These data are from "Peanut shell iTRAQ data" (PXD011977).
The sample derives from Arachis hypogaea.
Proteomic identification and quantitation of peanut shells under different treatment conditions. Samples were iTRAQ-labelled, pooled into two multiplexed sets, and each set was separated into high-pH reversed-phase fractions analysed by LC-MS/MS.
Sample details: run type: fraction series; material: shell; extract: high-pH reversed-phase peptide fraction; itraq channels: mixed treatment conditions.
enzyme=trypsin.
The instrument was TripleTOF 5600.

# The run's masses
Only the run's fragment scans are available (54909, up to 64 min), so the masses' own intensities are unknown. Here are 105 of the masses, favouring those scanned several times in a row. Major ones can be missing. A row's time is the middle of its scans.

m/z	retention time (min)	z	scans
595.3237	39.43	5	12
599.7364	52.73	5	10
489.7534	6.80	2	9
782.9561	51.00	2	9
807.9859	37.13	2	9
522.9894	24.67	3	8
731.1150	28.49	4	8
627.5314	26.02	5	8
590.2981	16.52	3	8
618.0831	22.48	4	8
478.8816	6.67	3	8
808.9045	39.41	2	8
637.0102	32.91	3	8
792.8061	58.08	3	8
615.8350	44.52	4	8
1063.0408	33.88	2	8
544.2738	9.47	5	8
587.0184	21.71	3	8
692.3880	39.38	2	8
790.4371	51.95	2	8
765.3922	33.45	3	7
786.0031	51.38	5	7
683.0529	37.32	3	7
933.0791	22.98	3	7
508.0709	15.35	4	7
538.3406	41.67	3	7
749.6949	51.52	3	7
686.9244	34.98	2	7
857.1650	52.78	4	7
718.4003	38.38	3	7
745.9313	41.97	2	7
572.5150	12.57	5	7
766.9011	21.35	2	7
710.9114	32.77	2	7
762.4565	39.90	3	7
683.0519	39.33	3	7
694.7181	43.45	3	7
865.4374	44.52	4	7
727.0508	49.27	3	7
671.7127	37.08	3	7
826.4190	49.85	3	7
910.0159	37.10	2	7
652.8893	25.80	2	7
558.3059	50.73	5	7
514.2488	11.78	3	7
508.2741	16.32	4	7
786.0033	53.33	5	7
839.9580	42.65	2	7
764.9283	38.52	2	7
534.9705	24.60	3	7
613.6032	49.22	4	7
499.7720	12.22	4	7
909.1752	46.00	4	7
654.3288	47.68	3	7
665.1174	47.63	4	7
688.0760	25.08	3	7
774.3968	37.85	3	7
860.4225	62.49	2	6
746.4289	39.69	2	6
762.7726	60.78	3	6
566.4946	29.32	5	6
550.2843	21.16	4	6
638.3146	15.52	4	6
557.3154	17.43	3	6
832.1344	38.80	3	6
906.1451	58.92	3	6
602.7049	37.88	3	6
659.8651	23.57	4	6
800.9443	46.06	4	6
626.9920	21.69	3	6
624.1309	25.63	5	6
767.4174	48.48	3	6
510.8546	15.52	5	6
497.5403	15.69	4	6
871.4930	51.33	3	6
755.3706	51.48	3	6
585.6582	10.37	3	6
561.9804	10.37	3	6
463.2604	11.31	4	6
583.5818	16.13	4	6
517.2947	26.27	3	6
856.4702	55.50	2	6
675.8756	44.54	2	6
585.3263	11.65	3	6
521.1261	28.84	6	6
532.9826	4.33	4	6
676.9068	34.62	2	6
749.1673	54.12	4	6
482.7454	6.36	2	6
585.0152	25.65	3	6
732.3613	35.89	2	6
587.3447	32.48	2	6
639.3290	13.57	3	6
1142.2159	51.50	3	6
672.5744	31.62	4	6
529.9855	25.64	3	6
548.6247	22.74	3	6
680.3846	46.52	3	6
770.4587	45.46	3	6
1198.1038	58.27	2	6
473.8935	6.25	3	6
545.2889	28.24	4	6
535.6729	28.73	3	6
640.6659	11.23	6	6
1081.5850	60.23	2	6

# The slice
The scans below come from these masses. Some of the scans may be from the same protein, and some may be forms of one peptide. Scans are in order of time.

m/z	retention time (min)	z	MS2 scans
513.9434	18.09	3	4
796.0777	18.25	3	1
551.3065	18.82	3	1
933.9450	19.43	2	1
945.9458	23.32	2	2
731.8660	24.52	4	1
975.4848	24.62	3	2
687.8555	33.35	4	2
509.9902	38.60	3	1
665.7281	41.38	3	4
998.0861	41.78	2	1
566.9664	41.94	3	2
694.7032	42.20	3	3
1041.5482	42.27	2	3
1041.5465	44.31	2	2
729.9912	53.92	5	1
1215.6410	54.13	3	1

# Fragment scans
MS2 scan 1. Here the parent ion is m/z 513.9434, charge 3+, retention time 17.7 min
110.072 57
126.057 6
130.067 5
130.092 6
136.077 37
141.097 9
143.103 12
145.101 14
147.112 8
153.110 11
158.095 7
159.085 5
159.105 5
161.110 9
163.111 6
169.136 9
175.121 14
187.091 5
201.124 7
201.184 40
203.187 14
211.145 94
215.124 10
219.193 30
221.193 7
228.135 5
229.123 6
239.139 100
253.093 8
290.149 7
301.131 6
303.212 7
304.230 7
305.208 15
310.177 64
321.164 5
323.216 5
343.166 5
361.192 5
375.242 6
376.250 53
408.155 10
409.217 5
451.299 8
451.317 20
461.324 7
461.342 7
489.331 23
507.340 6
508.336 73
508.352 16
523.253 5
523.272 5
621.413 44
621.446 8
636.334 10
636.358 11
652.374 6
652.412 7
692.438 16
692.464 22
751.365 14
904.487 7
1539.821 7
Fragment annotation:
y1 +R: 175.121
y3 +AY: 409.217
y4 +N: 523.253
y5 +L: 636.358
y6 +D: 751.365
b1 +[iTRAQ8plex]-A: 376.250
b2 +L: 489.331
b5 +YHD: 904.487
y1-NH3: 158.095
a2: 461.342
prec: 1539.821
Imm-H: 110.072
Imm-Y: 136.077
Peptide: [iTRAQ8plex]-ALYHDLNAYR (secure)
Source protein: non-specific serine/threonine protein kinase (Ahy_B03g068305, A0A445A9G1)

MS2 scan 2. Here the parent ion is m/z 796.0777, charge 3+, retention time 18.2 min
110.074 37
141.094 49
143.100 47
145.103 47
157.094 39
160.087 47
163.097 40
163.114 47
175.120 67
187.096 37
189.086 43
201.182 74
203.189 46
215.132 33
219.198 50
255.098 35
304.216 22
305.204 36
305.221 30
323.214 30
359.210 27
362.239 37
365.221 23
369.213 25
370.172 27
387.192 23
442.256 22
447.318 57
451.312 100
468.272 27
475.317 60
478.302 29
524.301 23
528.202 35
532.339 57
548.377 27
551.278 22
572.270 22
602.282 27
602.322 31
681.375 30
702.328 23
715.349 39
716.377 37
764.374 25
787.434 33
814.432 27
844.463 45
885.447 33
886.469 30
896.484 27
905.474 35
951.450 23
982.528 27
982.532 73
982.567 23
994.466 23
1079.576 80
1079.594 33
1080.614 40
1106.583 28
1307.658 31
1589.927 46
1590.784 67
Fragment annotation:
y1 +R: 175.120
y3 +PD: 387.192
y5 +TN: 602.282
y7 +VI: 814.432
y9 +PA: 982.532
y10 +P: 1079.576
b1 +[iTRAQ8plex]-G: 362.239
b2 +I: 475.317
b3 +G: 532.339
b12: 1307.658
y3-NH3: 370.172
a2: 447.318
int PPAVI: 478.302
Peptide: [iTRAQ8plex]-GIGPSAGTSSGMPPAVITNPDR (probable)
Source protein: non-specific serine/threonine protein kinase (Ahy_B01g054965, A0A445AUM5)

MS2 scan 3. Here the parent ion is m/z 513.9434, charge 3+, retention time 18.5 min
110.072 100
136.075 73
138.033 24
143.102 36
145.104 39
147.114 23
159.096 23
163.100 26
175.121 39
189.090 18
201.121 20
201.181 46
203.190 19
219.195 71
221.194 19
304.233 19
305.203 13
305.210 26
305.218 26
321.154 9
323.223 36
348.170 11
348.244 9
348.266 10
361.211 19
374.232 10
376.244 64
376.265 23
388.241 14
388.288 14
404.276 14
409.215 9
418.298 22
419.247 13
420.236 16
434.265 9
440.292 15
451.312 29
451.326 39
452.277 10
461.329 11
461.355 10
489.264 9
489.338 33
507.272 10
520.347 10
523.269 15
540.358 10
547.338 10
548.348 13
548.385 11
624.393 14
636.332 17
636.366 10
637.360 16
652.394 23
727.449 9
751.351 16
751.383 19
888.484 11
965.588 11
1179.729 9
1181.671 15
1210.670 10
Same precursor as scan 1. Recurring here: scan 1's b1, b2, y1 and y3.
Fragment annotation:
y1 +R: 175.121
y3 +AY: 409.215
y4 +N: 523.269
y6 +DL: 751.383
b1 +[iTRAQ8plex]-A: 376.244
b2 +L: 489.338
b3 +Y: 652.394
y2-NH3: 321.154
a3: 624.393
Imm-H: 110.072
Imm-Y: 136.075
Peptide: [iTRAQ8plex]-ALYHDLNAYR (secure)
Source protein: non-specific serine/threonine protein kinase (Ahy_B03g068305, A0A445A9G1)

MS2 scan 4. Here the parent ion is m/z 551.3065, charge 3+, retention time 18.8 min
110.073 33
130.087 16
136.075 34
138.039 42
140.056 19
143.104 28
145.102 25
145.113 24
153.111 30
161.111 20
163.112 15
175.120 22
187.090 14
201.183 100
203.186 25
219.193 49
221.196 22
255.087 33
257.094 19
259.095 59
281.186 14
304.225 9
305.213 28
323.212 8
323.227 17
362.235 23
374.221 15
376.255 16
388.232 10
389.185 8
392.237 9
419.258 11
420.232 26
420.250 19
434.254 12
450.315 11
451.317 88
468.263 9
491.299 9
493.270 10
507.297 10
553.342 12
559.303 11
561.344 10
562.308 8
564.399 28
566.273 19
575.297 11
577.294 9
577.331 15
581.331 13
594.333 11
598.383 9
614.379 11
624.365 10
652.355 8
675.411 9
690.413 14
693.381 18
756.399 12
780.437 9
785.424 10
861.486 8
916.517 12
Fragment annotation: none
Peptide: no peptide assigned

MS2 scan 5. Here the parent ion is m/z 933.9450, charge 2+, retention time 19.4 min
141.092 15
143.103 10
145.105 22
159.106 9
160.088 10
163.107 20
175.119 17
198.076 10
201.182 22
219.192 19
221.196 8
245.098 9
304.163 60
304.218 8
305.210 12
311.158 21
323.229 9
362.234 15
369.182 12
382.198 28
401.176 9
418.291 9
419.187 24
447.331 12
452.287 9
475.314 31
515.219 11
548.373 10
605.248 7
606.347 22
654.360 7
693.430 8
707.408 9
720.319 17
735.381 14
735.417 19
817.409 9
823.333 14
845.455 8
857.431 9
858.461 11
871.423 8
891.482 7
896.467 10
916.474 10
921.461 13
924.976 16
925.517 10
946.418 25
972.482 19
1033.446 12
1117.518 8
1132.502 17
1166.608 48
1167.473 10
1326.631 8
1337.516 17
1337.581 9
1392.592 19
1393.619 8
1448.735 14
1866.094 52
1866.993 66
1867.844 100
Fragment annotation:
y1 +R: 175.119
y2 +E: 304.163
y3 +D: 419.187
y6 +SVD: 720.319
y8 +PE: 946.418
y9 +S: 1033.446
y10 +V: 1132.502
y12 +ME: 1392.592
b1 +[iTRAQ8plex]-G: 362.234
b2 +L: 475.314
b3 +M: 606.347
b11: 1448.735
y3-H2O: 401.176
a2: 447.331
tag ion: 305.210
Peptide: [iTRAQ8plex]-GLMEVSPESVDDER (secure)
Source protein: Mitoferrin (Ahy_A07g032515, A0A445C781)

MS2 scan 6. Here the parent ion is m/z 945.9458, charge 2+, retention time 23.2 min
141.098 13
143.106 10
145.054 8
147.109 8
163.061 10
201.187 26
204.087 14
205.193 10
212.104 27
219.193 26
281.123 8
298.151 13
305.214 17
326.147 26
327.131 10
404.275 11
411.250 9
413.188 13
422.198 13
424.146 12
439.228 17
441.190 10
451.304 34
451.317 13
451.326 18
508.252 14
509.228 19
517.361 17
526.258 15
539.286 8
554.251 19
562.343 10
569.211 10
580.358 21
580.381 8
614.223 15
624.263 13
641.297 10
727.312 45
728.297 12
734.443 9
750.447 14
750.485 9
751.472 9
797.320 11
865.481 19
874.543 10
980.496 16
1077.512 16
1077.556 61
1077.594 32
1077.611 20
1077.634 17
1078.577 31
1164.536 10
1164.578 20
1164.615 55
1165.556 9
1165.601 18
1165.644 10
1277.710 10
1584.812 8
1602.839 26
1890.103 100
Fragment annotation:
y1 +K[iTRAQ8plex]: 451.317
y2 +E: 580.358
y5 +DGI: 865.481
y7 +PD: 1077.556
y7++: 539.286
y8 +S: 1164.615
y9 +L: 1277.710
y12 +PNN: 1602.839
b5: 614.223
b6 +L: 727.312
y2-H2O: 562.343
y12-H2O: 1584.812
b7-NH3: 797.320
int PNN: 326.147
int DPN: 327.131
int PNNL: 439.228
int PNNLS: 526.258
tag ion: 305.214
Peptide: [Acetyl]-MDPNNLSPDDGIEK[iTRAQ8plex] (secure)
Source protein: TPX2 C-terminal domain-containing protein (Ahy_B06g085579, A0A444YV50)

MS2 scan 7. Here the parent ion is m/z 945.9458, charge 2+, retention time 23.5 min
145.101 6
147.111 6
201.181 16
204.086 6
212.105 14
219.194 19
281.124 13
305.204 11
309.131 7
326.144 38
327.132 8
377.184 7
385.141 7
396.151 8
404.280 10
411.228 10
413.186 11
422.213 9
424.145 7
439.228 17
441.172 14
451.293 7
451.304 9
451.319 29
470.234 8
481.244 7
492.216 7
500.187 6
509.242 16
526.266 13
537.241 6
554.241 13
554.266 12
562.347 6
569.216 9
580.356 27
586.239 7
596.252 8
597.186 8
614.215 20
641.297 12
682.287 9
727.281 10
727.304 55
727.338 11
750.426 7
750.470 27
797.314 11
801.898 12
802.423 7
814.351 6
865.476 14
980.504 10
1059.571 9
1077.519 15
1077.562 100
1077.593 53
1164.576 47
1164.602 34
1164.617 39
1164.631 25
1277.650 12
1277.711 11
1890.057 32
The same precursor as scan 6 and at about the same time. Recurring here: scan 6's b5, b6, y1, y2, y7, y8 and y9.
Fragment annotation:
y1 +K[iTRAQ8plex]: 451.319
y2 +E: 580.356
y4 +GI: 750.470
y6 +DD: 980.504
y7 +P: 1077.562
y8 +S: 1164.602
y9 +L: 1277.711
b4: 500.187
b5 +N: 614.215
b6 +L: 727.304
b7 +S: 814.351
y2-H2O: 562.347
y7-H2O: 1059.571
b5-NH3: 597.186
b7-NH3: 797.314
int PNN: 326.144
int DPN: 327.132
int PNNL: 439.228
int DPNN: 441.172
Peptide: [Acetyl]-MDPNNLSPDDGIEK[iTRAQ8plex] (secure)
Source protein: TPX2 C-terminal domain-containing protein (Ahy_B06g085579, A0A444YV50)

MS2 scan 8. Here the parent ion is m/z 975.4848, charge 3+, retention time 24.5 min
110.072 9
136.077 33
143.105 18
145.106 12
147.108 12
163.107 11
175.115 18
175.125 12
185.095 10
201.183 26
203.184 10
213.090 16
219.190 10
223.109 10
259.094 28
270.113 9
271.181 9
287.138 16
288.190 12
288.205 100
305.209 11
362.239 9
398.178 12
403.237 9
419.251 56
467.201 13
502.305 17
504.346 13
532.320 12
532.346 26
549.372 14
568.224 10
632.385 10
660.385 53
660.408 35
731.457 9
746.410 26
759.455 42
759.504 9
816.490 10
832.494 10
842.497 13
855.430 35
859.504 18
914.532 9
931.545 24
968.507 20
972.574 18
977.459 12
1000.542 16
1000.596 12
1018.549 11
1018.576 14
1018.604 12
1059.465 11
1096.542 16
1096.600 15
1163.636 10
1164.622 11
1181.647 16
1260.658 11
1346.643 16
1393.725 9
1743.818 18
Fragment annotation:
y2 +LR: 288.205
y3 +D: 403.237
y4 +V: 502.305
y7 +SHE: 855.430
y8 +L: 968.507
y15: 1743.818
b1 +[iTRAQ8plex]-N: 419.251
b2 +L: 532.346
b3 +Q: 660.408
b4 +V: 759.455
b6 +TA: 931.545
b7 +S: 1018.576
b8 +Y: 1181.647
b10 +PD: 1393.725
y2-NH3: 271.181
b5-H2O: 842.497
b6-NH3: 914.532
b8-H2O: 1163.636
b8-NH3: 1164.622
a2: 504.346
Imm-H: 110.072
Imm-Y: 136.077
tag ion: 305.209
Peptide: [iTRAQ8plex]-NLQVTASYPDGQSYQLSHEVDLR (secure)
Source protein: Mannose glucose binding lectin (Q5UIQ0)

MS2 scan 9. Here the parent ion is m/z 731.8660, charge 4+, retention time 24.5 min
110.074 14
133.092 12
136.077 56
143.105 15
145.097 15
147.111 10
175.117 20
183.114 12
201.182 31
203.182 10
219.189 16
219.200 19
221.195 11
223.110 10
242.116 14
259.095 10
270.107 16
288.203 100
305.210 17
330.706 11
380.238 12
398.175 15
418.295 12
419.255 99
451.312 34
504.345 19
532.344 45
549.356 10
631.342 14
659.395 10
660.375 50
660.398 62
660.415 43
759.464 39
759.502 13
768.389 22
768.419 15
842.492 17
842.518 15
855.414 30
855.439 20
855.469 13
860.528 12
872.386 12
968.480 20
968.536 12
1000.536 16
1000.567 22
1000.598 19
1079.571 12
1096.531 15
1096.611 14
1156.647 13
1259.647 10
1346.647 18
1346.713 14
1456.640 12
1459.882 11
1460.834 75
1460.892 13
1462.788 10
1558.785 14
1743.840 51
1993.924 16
Same neutral mass as scan 8, at another charge and at about the same time. Recurring here: that scan's b1, b2, b3, b4, y2, y7 and y15.
Fragment annotation:
y1 +R: 175.117
y2 +L: 288.203
y5 +EVD: 631.342
y6 +H: 768.389
y7 +S: 855.439
y10 +YQL: 1259.647
y11 +S: 1346.647
y15: 1743.840
y17 +SY: 1993.924
b1 +[iTRAQ8plex]-N: 419.255
b2 +L: 532.344
b3 +Q: 660.398
b4 +V: 759.464
b5 +T: 860.528
b5-H2O: 842.492
b7-H2O: 1000.567
a2: 504.345
int PDG: 270.107
Imm-H: 110.074
Imm-Y: 136.077
tag ion: 305.210
Peptide: [iTRAQ8plex]-NLQVTASYPDGQSYQLSHEVDLR (secure)
Source protein: Mannose glucose binding lectin (Q5UIQ0)

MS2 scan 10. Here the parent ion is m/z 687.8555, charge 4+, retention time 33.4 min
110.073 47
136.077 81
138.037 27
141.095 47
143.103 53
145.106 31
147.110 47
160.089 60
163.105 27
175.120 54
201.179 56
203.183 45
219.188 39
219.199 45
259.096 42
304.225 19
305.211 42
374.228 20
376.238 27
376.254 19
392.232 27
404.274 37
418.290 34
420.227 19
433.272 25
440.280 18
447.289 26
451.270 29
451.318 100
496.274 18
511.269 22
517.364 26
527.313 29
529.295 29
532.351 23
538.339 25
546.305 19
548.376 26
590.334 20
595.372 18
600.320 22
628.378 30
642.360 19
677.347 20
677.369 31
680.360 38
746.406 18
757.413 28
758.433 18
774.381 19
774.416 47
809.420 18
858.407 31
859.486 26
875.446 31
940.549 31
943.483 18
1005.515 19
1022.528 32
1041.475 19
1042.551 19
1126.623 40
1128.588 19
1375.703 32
Fragment annotation:
y1 +R: 175.120
y3 +YL: 451.270
y5 +PE: 677.369
y6 +P: 774.416
y7 +T: 875.446
y8 +F: 1022.528
y8-NH3: 1005.515
Imm-Y: 136.077
Peptide: [iTRAQ8plex]-NSRDGRSYSTNLAFTPPEYLR (favoured)
Source protein: non-specific serine/threonine protein kinase (Ahy_B03g068305, A0A445A9G1), if the peptide is right

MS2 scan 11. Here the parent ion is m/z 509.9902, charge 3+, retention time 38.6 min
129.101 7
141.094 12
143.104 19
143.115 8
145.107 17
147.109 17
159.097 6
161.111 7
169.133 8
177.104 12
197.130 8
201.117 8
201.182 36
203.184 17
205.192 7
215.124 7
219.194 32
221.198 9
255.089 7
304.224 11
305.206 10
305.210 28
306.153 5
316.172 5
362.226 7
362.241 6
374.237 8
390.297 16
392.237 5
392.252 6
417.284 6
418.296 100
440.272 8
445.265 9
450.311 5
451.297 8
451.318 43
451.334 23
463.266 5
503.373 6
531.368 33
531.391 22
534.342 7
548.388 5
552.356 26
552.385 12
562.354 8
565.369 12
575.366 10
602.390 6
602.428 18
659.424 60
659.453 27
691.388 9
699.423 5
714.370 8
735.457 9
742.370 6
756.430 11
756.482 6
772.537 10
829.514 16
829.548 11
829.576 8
Fragment annotation:
y1 +K[iTRAQ8plex]: 451.318
y2 +T: 552.356
y3 +F: 699.423
b1 +[iTRAQ8plex]-I: 418.296
b2 +L: 531.391
b3 +A: 602.428
b5 +GL: 772.537
b6 +G: 829.548
a1: 390.297
Peptide: [iTRAQ8plex]-ILAGLGFTK[iTRAQ8plex] (secure)
Source protein: ABC transporter domain-containing protein (Ahy_B01g054655, A0A445AU38)

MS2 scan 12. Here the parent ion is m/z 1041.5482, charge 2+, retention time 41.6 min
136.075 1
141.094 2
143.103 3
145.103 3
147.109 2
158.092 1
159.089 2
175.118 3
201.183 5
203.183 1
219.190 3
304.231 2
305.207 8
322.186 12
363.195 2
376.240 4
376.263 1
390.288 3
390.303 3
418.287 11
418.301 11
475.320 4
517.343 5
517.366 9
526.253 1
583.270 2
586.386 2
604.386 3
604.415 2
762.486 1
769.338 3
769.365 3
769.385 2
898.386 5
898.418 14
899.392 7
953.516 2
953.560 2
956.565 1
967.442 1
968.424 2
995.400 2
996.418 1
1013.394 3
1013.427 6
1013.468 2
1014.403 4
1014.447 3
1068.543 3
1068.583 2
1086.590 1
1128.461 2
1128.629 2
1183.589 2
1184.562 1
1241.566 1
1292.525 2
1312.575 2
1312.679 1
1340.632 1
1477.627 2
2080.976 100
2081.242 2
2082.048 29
Fragment annotation:
y1 +R: 175.118
y2 +F: 322.186
y11: 1241.566
y12 +V: 1340.632
b2 +[iTRAQ8plex]-AV: 475.320
b7: 956.565
b9 +GD: 1128.629
y1-NH3: 158.092
y9-H2O++: 526.253
Peptide: [iTRAQ8plex]-AVGPIVDGDAVVTFN[Deamidated]FR (uncertain); alternatively [iTRAQ8plex]-AVGPIVDGDAVVTFNFR via the M+1 peak (outside chance)
Source protein: 2,3-bisphosphoglycerate-independent phosphoglycerate mutase (Ahy_A04g018609, A0A445DE35), if the peptide is right

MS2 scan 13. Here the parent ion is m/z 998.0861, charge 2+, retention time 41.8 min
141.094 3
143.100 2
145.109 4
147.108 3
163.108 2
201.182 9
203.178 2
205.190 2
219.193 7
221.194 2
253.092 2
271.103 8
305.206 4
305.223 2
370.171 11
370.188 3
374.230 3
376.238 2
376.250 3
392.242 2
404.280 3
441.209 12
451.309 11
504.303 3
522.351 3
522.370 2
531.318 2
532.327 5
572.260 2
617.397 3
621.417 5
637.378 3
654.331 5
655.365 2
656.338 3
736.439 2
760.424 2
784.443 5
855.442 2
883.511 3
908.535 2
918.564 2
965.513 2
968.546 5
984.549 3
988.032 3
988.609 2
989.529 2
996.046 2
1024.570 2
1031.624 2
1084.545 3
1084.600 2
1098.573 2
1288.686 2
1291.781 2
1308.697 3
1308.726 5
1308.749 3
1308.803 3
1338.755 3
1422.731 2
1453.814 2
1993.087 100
Fragment annotation:
y3 +GLK[iTRAQ8plex]: 621.417
y4 +D: 736.439
y9: 1291.781
b1 +[iTRAQ8plex]-A: 376.250
b3 +AG: 504.303
b4 +I: 617.397
b7 +STL: 918.564
b8 +L: 1031.624
y9-H2O++: 637.378
Peptide: [iTRAQ8plex]-AAGISTLLIDDGLK[iTRAQ8plex] (probable)
Source protein: GS catalytic domain-containing protein (Ahy_A02g005534, A0A445E722)

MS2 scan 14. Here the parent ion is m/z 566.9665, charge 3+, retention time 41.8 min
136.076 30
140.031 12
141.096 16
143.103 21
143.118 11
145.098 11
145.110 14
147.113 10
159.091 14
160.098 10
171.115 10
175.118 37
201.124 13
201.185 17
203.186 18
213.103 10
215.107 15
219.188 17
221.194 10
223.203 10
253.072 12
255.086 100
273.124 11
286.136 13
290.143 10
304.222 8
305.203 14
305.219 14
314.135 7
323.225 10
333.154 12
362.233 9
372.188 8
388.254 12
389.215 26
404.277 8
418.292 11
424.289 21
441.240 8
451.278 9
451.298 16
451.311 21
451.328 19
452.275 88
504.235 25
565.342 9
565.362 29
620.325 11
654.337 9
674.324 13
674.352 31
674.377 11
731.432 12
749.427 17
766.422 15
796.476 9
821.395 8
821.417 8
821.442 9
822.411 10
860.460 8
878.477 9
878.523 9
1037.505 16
Fragment annotation:
y1 +R: 175.118
y2 +D: 290.143
y3 +V: 389.215
y4 +D: 504.235
y6 +GL: 674.352
y7 +F: 821.417
y9 +SE: 1037.505
b1 +[iTRAQ8plex]-F: 452.275
b2 +L: 565.362
b5 +PSE: 878.477
y2-NH3: 273.124
y3-NH3: 372.188
b4-H2O: 731.432
b5-H2O: 860.460
a1: 424.289
int GLD: 286.136
int PSE: 314.135
Peptide: [iTRAQ8plex]-FLPSEFGLDVDR (secure)
Source protein: NmrA-like domain-containing protein (Ahy_B05g079315, A0A444Z9I3)

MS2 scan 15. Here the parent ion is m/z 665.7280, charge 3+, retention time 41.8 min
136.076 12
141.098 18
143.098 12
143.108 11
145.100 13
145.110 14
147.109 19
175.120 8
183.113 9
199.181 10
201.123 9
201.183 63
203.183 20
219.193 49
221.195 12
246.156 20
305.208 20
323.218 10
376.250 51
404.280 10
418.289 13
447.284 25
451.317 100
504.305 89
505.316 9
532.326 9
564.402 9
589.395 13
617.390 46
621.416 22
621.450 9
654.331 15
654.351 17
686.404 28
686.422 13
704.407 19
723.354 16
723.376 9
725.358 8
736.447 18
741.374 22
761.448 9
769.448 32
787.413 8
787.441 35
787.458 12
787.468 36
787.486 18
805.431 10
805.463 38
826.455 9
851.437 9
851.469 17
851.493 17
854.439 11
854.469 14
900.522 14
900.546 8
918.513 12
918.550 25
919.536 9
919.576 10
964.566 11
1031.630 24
The same neutral mass as scan 13, in a different charge state and at about the same time. Recurring here: scan 13's b1, b3, b4, b7, b8, y3 and y4.
Fragment annotation:
y1 +K[iTRAQ8plex]: 451.317
y2 +L: 564.402
y3 +G: 621.416
y4 +D: 736.447
y5 +D: 851.469
y6 +I: 964.566
b1 +[iTRAQ8plex]-A: 376.250
b2 +A: 447.284
b3 +G: 504.305
b4 +I: 617.390
b5 +S: 704.407
b6 +T: 805.463
b7 +L: 918.550
b8 +L: 1031.630
b5-H2O: 686.422
b6-H2O: 787.458
b7-H2O: 900.546
a4: 589.395
tag ion: 305.208
Peptide: [iTRAQ8plex]-AAGISTLLIDDGLK[iTRAQ8plex] (secure)
Source protein: GS catalytic domain-containing protein (Ahy_A02g005534, A0A445E722)

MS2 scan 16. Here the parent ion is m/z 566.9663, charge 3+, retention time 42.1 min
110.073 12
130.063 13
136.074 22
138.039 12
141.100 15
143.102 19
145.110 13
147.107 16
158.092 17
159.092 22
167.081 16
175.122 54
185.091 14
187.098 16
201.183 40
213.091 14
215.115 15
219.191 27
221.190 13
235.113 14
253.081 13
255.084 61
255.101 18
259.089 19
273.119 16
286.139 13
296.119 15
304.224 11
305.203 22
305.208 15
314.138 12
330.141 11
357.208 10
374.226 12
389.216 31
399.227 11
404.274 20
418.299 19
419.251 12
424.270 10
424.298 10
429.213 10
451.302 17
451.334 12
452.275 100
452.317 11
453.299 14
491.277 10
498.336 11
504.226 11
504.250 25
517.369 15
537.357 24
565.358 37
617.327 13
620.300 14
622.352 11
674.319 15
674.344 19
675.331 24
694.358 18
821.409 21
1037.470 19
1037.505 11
Same precursor as scan 14 and at about the same time. Shared peaks include that scan's b1, b2, y1, y3, y6, y7 and y9.
Fragment annotation:
y1 +R: 175.122
y3 +VD: 389.216
y4 +D: 504.250
y5 +L: 617.327
y6 +G: 674.344
y7 +F: 821.409
y9 +SE: 1037.505
b1 +[iTRAQ8plex]-F: 452.275
b2 +L: 565.358
y1-NH3: 158.092
y2-NH3: 273.119
int GLD: 286.139
int PSE: 314.138
Peptide: [iTRAQ8plex]-FLPSEFGLDVDR (secure)
Source protein: NmrA-like domain-containing protein (Ahy_B05g079315, A0A444Z9I3)

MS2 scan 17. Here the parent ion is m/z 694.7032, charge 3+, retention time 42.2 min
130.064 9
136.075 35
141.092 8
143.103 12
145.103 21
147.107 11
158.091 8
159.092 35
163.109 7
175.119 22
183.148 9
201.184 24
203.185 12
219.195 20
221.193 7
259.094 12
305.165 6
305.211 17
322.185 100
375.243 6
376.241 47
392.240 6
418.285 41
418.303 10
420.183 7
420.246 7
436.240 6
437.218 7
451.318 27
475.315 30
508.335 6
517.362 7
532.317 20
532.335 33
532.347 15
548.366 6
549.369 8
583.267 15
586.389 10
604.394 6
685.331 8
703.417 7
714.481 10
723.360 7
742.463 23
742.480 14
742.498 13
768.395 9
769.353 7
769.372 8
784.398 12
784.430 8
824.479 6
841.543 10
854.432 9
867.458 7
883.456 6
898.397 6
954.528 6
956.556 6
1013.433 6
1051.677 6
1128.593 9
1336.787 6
Fragment annotation:
y1 +R: 175.119
y2 +F: 322.185
y3 +N[Deamidated]: 437.218
y5 +TF: 685.331
y6 +V: 784.398
y7 +V: 883.456
b2 +[iTRAQ8plex]-AV: 475.315
b3 +G: 532.335
b5 +PI: 742.480
b6 +V: 841.543
b7 +D: 956.556
y1-NH3: 158.091
y2-NH3: 305.165
y3-NH3: 420.183
a5: 714.481
tag ion: 305.211
Peptide: [iTRAQ8plex]-AVGPIVDGDAVVTFN[Deamidated]FR (secure)
Source protein: 2,3-bisphosphoglycerate-independent phosphoglycerate mutase (Ahy_A04g018609, A0A445DE35)

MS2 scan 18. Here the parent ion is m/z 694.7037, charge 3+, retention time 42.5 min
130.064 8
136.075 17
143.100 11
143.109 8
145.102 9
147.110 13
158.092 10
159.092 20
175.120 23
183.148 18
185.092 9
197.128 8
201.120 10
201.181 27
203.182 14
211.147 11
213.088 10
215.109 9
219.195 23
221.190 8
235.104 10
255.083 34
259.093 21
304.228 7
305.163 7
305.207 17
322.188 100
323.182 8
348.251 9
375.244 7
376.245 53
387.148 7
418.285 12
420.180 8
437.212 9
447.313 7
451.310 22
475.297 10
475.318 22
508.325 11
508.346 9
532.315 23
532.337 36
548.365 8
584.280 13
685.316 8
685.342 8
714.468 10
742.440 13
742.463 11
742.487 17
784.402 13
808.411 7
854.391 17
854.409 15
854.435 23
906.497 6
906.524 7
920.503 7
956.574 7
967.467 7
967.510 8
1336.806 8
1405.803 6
Same precursor as scan 17 and at about the same time. Recurring here: scan 17's b3, b5, b7, y1, y2, y3, y5 and y6.
Fragment annotation:
y1 +R: 175.120
y2 +F: 322.188
y3 +N[Deamidated]: 437.212
y4 +F: 584.280
y5 +T: 685.342
y6 +V: 784.402
b1 +[iTRAQ8plex]-A: 376.245
b2 +V: 475.318
b3 +G: 532.337
b5 +PI: 742.487
b7 +VD: 956.574
y1-NH3: 158.092
y2-NH3: 305.163
y3-NH3: 420.180
a1: 348.251
int VDGD: 387.148
Peptide: [iTRAQ8plex]-AVGPIVDGDAVVTFN[Deamidated]FR (secure)
Source protein: 2,3-bisphosphoglycerate-independent phosphoglycerate mutase (Ahy_A04g018609, A0A445DE35)

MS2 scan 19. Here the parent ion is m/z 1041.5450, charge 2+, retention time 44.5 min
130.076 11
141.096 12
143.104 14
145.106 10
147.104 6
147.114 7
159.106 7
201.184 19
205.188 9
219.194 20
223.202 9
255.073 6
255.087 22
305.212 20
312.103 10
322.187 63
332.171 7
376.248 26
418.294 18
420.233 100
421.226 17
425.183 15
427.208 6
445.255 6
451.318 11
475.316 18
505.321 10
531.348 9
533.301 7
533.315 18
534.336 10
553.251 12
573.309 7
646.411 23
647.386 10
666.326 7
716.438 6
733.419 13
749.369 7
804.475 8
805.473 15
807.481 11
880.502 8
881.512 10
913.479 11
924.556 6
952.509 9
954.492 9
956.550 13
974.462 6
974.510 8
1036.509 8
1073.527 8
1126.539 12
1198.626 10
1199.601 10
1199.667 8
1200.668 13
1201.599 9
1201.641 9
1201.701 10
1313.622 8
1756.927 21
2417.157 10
The same neutral mass as scan 18, at another charge, but 2 min later. The peaks in common include scan 18's b1, b2 and y2.
Fragment annotation:
y2 +FR: 322.187
y8: 954.492
y10 +GD: 1126.539
b1 +[iTRAQ8plex]-A: 376.248
b2 +V: 475.316
b10: 1199.667
tag ion: 305.212
Peptide: [iTRAQ8plex]-AVGPIVDGDAVVTFN[Deamidated]FR (favoured)
Source protein: 2,3-bisphosphoglycerate-independent phosphoglycerate mutase (Ahy_A04g018609, A0A445DE35), if the peptide is right

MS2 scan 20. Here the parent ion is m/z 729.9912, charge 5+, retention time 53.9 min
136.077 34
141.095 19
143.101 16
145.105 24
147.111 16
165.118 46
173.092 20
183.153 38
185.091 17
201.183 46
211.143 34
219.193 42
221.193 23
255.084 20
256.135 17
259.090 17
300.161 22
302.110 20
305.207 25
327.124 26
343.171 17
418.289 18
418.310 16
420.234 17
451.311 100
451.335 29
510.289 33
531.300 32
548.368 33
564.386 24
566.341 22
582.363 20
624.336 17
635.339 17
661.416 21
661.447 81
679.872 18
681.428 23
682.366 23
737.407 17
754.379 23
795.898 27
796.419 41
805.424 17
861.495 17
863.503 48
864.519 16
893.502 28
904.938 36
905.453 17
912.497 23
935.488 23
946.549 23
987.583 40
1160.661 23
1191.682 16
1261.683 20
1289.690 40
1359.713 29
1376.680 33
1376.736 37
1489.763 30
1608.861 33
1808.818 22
Fragment annotation:
y1 +K[iTRAQ8plex]: 451.311
y2 +L: 564.386
y3 +P: 661.447
y6 +PND: 987.583
b1 +[iTRAQ8plex]-L: 418.289
b7++: 531.300
b8 +V: 1160.661
b9 +E: 1289.690
b10 +S: 1376.736
b11++ +M: 754.379
b14++ +TAE: 904.938
b10-NH3: 1359.713
b10-H2O++: 679.872
b11-H2O: 1489.763
b12-H2O++: 795.898
a3: 661.416
int PLIAD: 510.289
Peptide: [iTRAQ8plex]-LRDEGVSVESMTAELPLIADINPNDPLK[iTRAQ8plex] via the M+1 peak (favoured); alternatively [iTRAQ8plex]-LRDEGVSVESMTAELPLIADIN[Deamidated]PNDPLK[iTRAQ8plex] (outside chance)
Source protein: Uncharacterized protein (Ahy_B03g063129, A0A444ZWR9)

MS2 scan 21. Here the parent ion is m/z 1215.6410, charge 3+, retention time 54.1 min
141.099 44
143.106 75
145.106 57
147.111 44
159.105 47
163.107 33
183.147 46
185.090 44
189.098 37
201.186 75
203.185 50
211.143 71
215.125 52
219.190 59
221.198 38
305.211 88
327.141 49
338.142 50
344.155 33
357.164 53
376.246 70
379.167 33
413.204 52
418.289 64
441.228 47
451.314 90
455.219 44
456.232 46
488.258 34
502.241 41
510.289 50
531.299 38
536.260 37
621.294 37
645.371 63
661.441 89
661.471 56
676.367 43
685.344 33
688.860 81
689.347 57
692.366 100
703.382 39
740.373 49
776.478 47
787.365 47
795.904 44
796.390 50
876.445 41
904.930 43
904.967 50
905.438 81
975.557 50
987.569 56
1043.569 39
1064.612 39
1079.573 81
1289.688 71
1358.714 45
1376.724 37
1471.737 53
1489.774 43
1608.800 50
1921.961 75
Fragment annotation:
y1 +K[iTRAQ8plex]: 451.314
y3 +PL: 661.441
y4 +D: 776.478
y6 +PN: 987.569
b1 +[iTRAQ8plex]-L: 418.289
b7++: 531.299
b9 +VE: 1289.688
b10 +S: 1376.724
b10++: 688.860
b12 +MT: 1608.800
b14++ +AE: 904.930
b15 +L: 1921.961
y10-NH3++: 692.366
b7-H2O: 1043.569
b10-H2O: 1358.714
b11-H2O: 1489.774
b12-H2O++: 795.904
b12-NH3++: 796.390
int PLIAD: 510.289
tag ion: 305.211
b14++ M+1: 905.438
Peptide: [iTRAQ8plex]-LRDEGVSVESMTAELPLIADINPNDPLK[iTRAQ8plex] (probable)
Source protein: Uncharacterized protein (Ahy_B03g063129, A0A444ZWR9)

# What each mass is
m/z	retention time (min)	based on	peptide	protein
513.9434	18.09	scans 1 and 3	[iTRAQ8plex]-ALYHDLNAYR	non-specific serine/threonine protein kinase (A0A445A9G1)
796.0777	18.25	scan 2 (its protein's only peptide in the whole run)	[iTRAQ8plex]-GIGPSAGTSSGMPPAVITNPDR	non-specific serine/threonine protein kinase (A0A445AUM5) (rests on one peptide)
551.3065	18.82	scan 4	unknown	-
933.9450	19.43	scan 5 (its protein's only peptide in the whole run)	[iTRAQ8plex]-GLMEVSPESVDDER	Mitoferrin (A0A445C781) (rests on one peptide)
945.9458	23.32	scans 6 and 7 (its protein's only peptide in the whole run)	[Acetyl]-MDPNNLSPDDGIEK[iTRAQ8plex]	TPX2 C-terminal domain-containing protein (A0A444YV50) (rests on one peptide)
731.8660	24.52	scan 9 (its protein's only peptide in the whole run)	[iTRAQ8plex]-NLQVTASYPDGQSYQLSHEVDLR	Mannose glucose binding lectin (Q5UIQ0) (rests on one peptide)
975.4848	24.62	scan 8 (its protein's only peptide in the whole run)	[iTRAQ8plex]-NLQVTASYPDGQSYQLSHEVDLR	Mannose glucose binding lectin (Q5UIQ0) (rests on one peptide)
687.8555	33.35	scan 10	[iTRAQ8plex]-NSRDGRSYSTNLAFTPPEYLR (uncertain)	non-specific serine/threonine protein kinase (A0A445A9G1), if the peptide is right
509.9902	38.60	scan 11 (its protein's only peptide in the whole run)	[iTRAQ8plex]-ILAGLGFTK[iTRAQ8plex]	ABC transporter domain-containing protein (A0A445AU38) (rests on one peptide)
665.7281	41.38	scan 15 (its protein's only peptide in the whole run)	[iTRAQ8plex]-AAGISTLLIDDGLK[iTRAQ8plex]	GS catalytic domain-containing protein (A0A445E722) (rests on one peptide)
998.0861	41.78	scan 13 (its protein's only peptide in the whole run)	[iTRAQ8plex]-AAGISTLLIDDGLK[iTRAQ8plex]	GS catalytic domain-containing protein (A0A445E722) (rests on one peptide)
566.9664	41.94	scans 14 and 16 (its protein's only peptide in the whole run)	[iTRAQ8plex]-FLPSEFGLDVDR	NmrA-like domain-containing protein (A0A444Z9I3) (rests on one peptide)
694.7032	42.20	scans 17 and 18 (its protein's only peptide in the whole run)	[iTRAQ8plex]-AVGPIVDGDAVVTFN[Deamidated]FR	2,3-bisphosphoglycerate-independent phosphoglycerate mutase (A0A445DE35) (rests on one peptide)
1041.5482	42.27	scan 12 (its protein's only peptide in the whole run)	[iTRAQ8plex]-AVGPIVDGDAVVTFN[Deamidated]FR (uncertain)	2,3-bisphosphoglycerate-independent phosphoglycerate mutase (A0A445DE35), if the peptide is right (rests on one peptide)
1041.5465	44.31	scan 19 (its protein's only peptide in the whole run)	[iTRAQ8plex]-AVGPIVDGDAVVTFN[Deamidated]FR (uncertain)	2,3-bisphosphoglycerate-independent phosphoglycerate mutase (A0A445DE35), if the peptide is right (rests on one peptide)
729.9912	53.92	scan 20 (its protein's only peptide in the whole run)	[iTRAQ8plex]-LRDEGVSVESMTAELPLIADINPNDPLK[iTRAQ8plex] via the M+1 peak (uncertain)	Uncharacterized protein (A0A444ZWR9) (rests on one peptide)
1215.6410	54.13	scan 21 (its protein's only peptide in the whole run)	[iTRAQ8plex]-LRDEGVSVESMTAELPLIADINPNDPLK[iTRAQ8plex]	Uncharacterized protein (A0A444ZWR9) (rests on one peptide)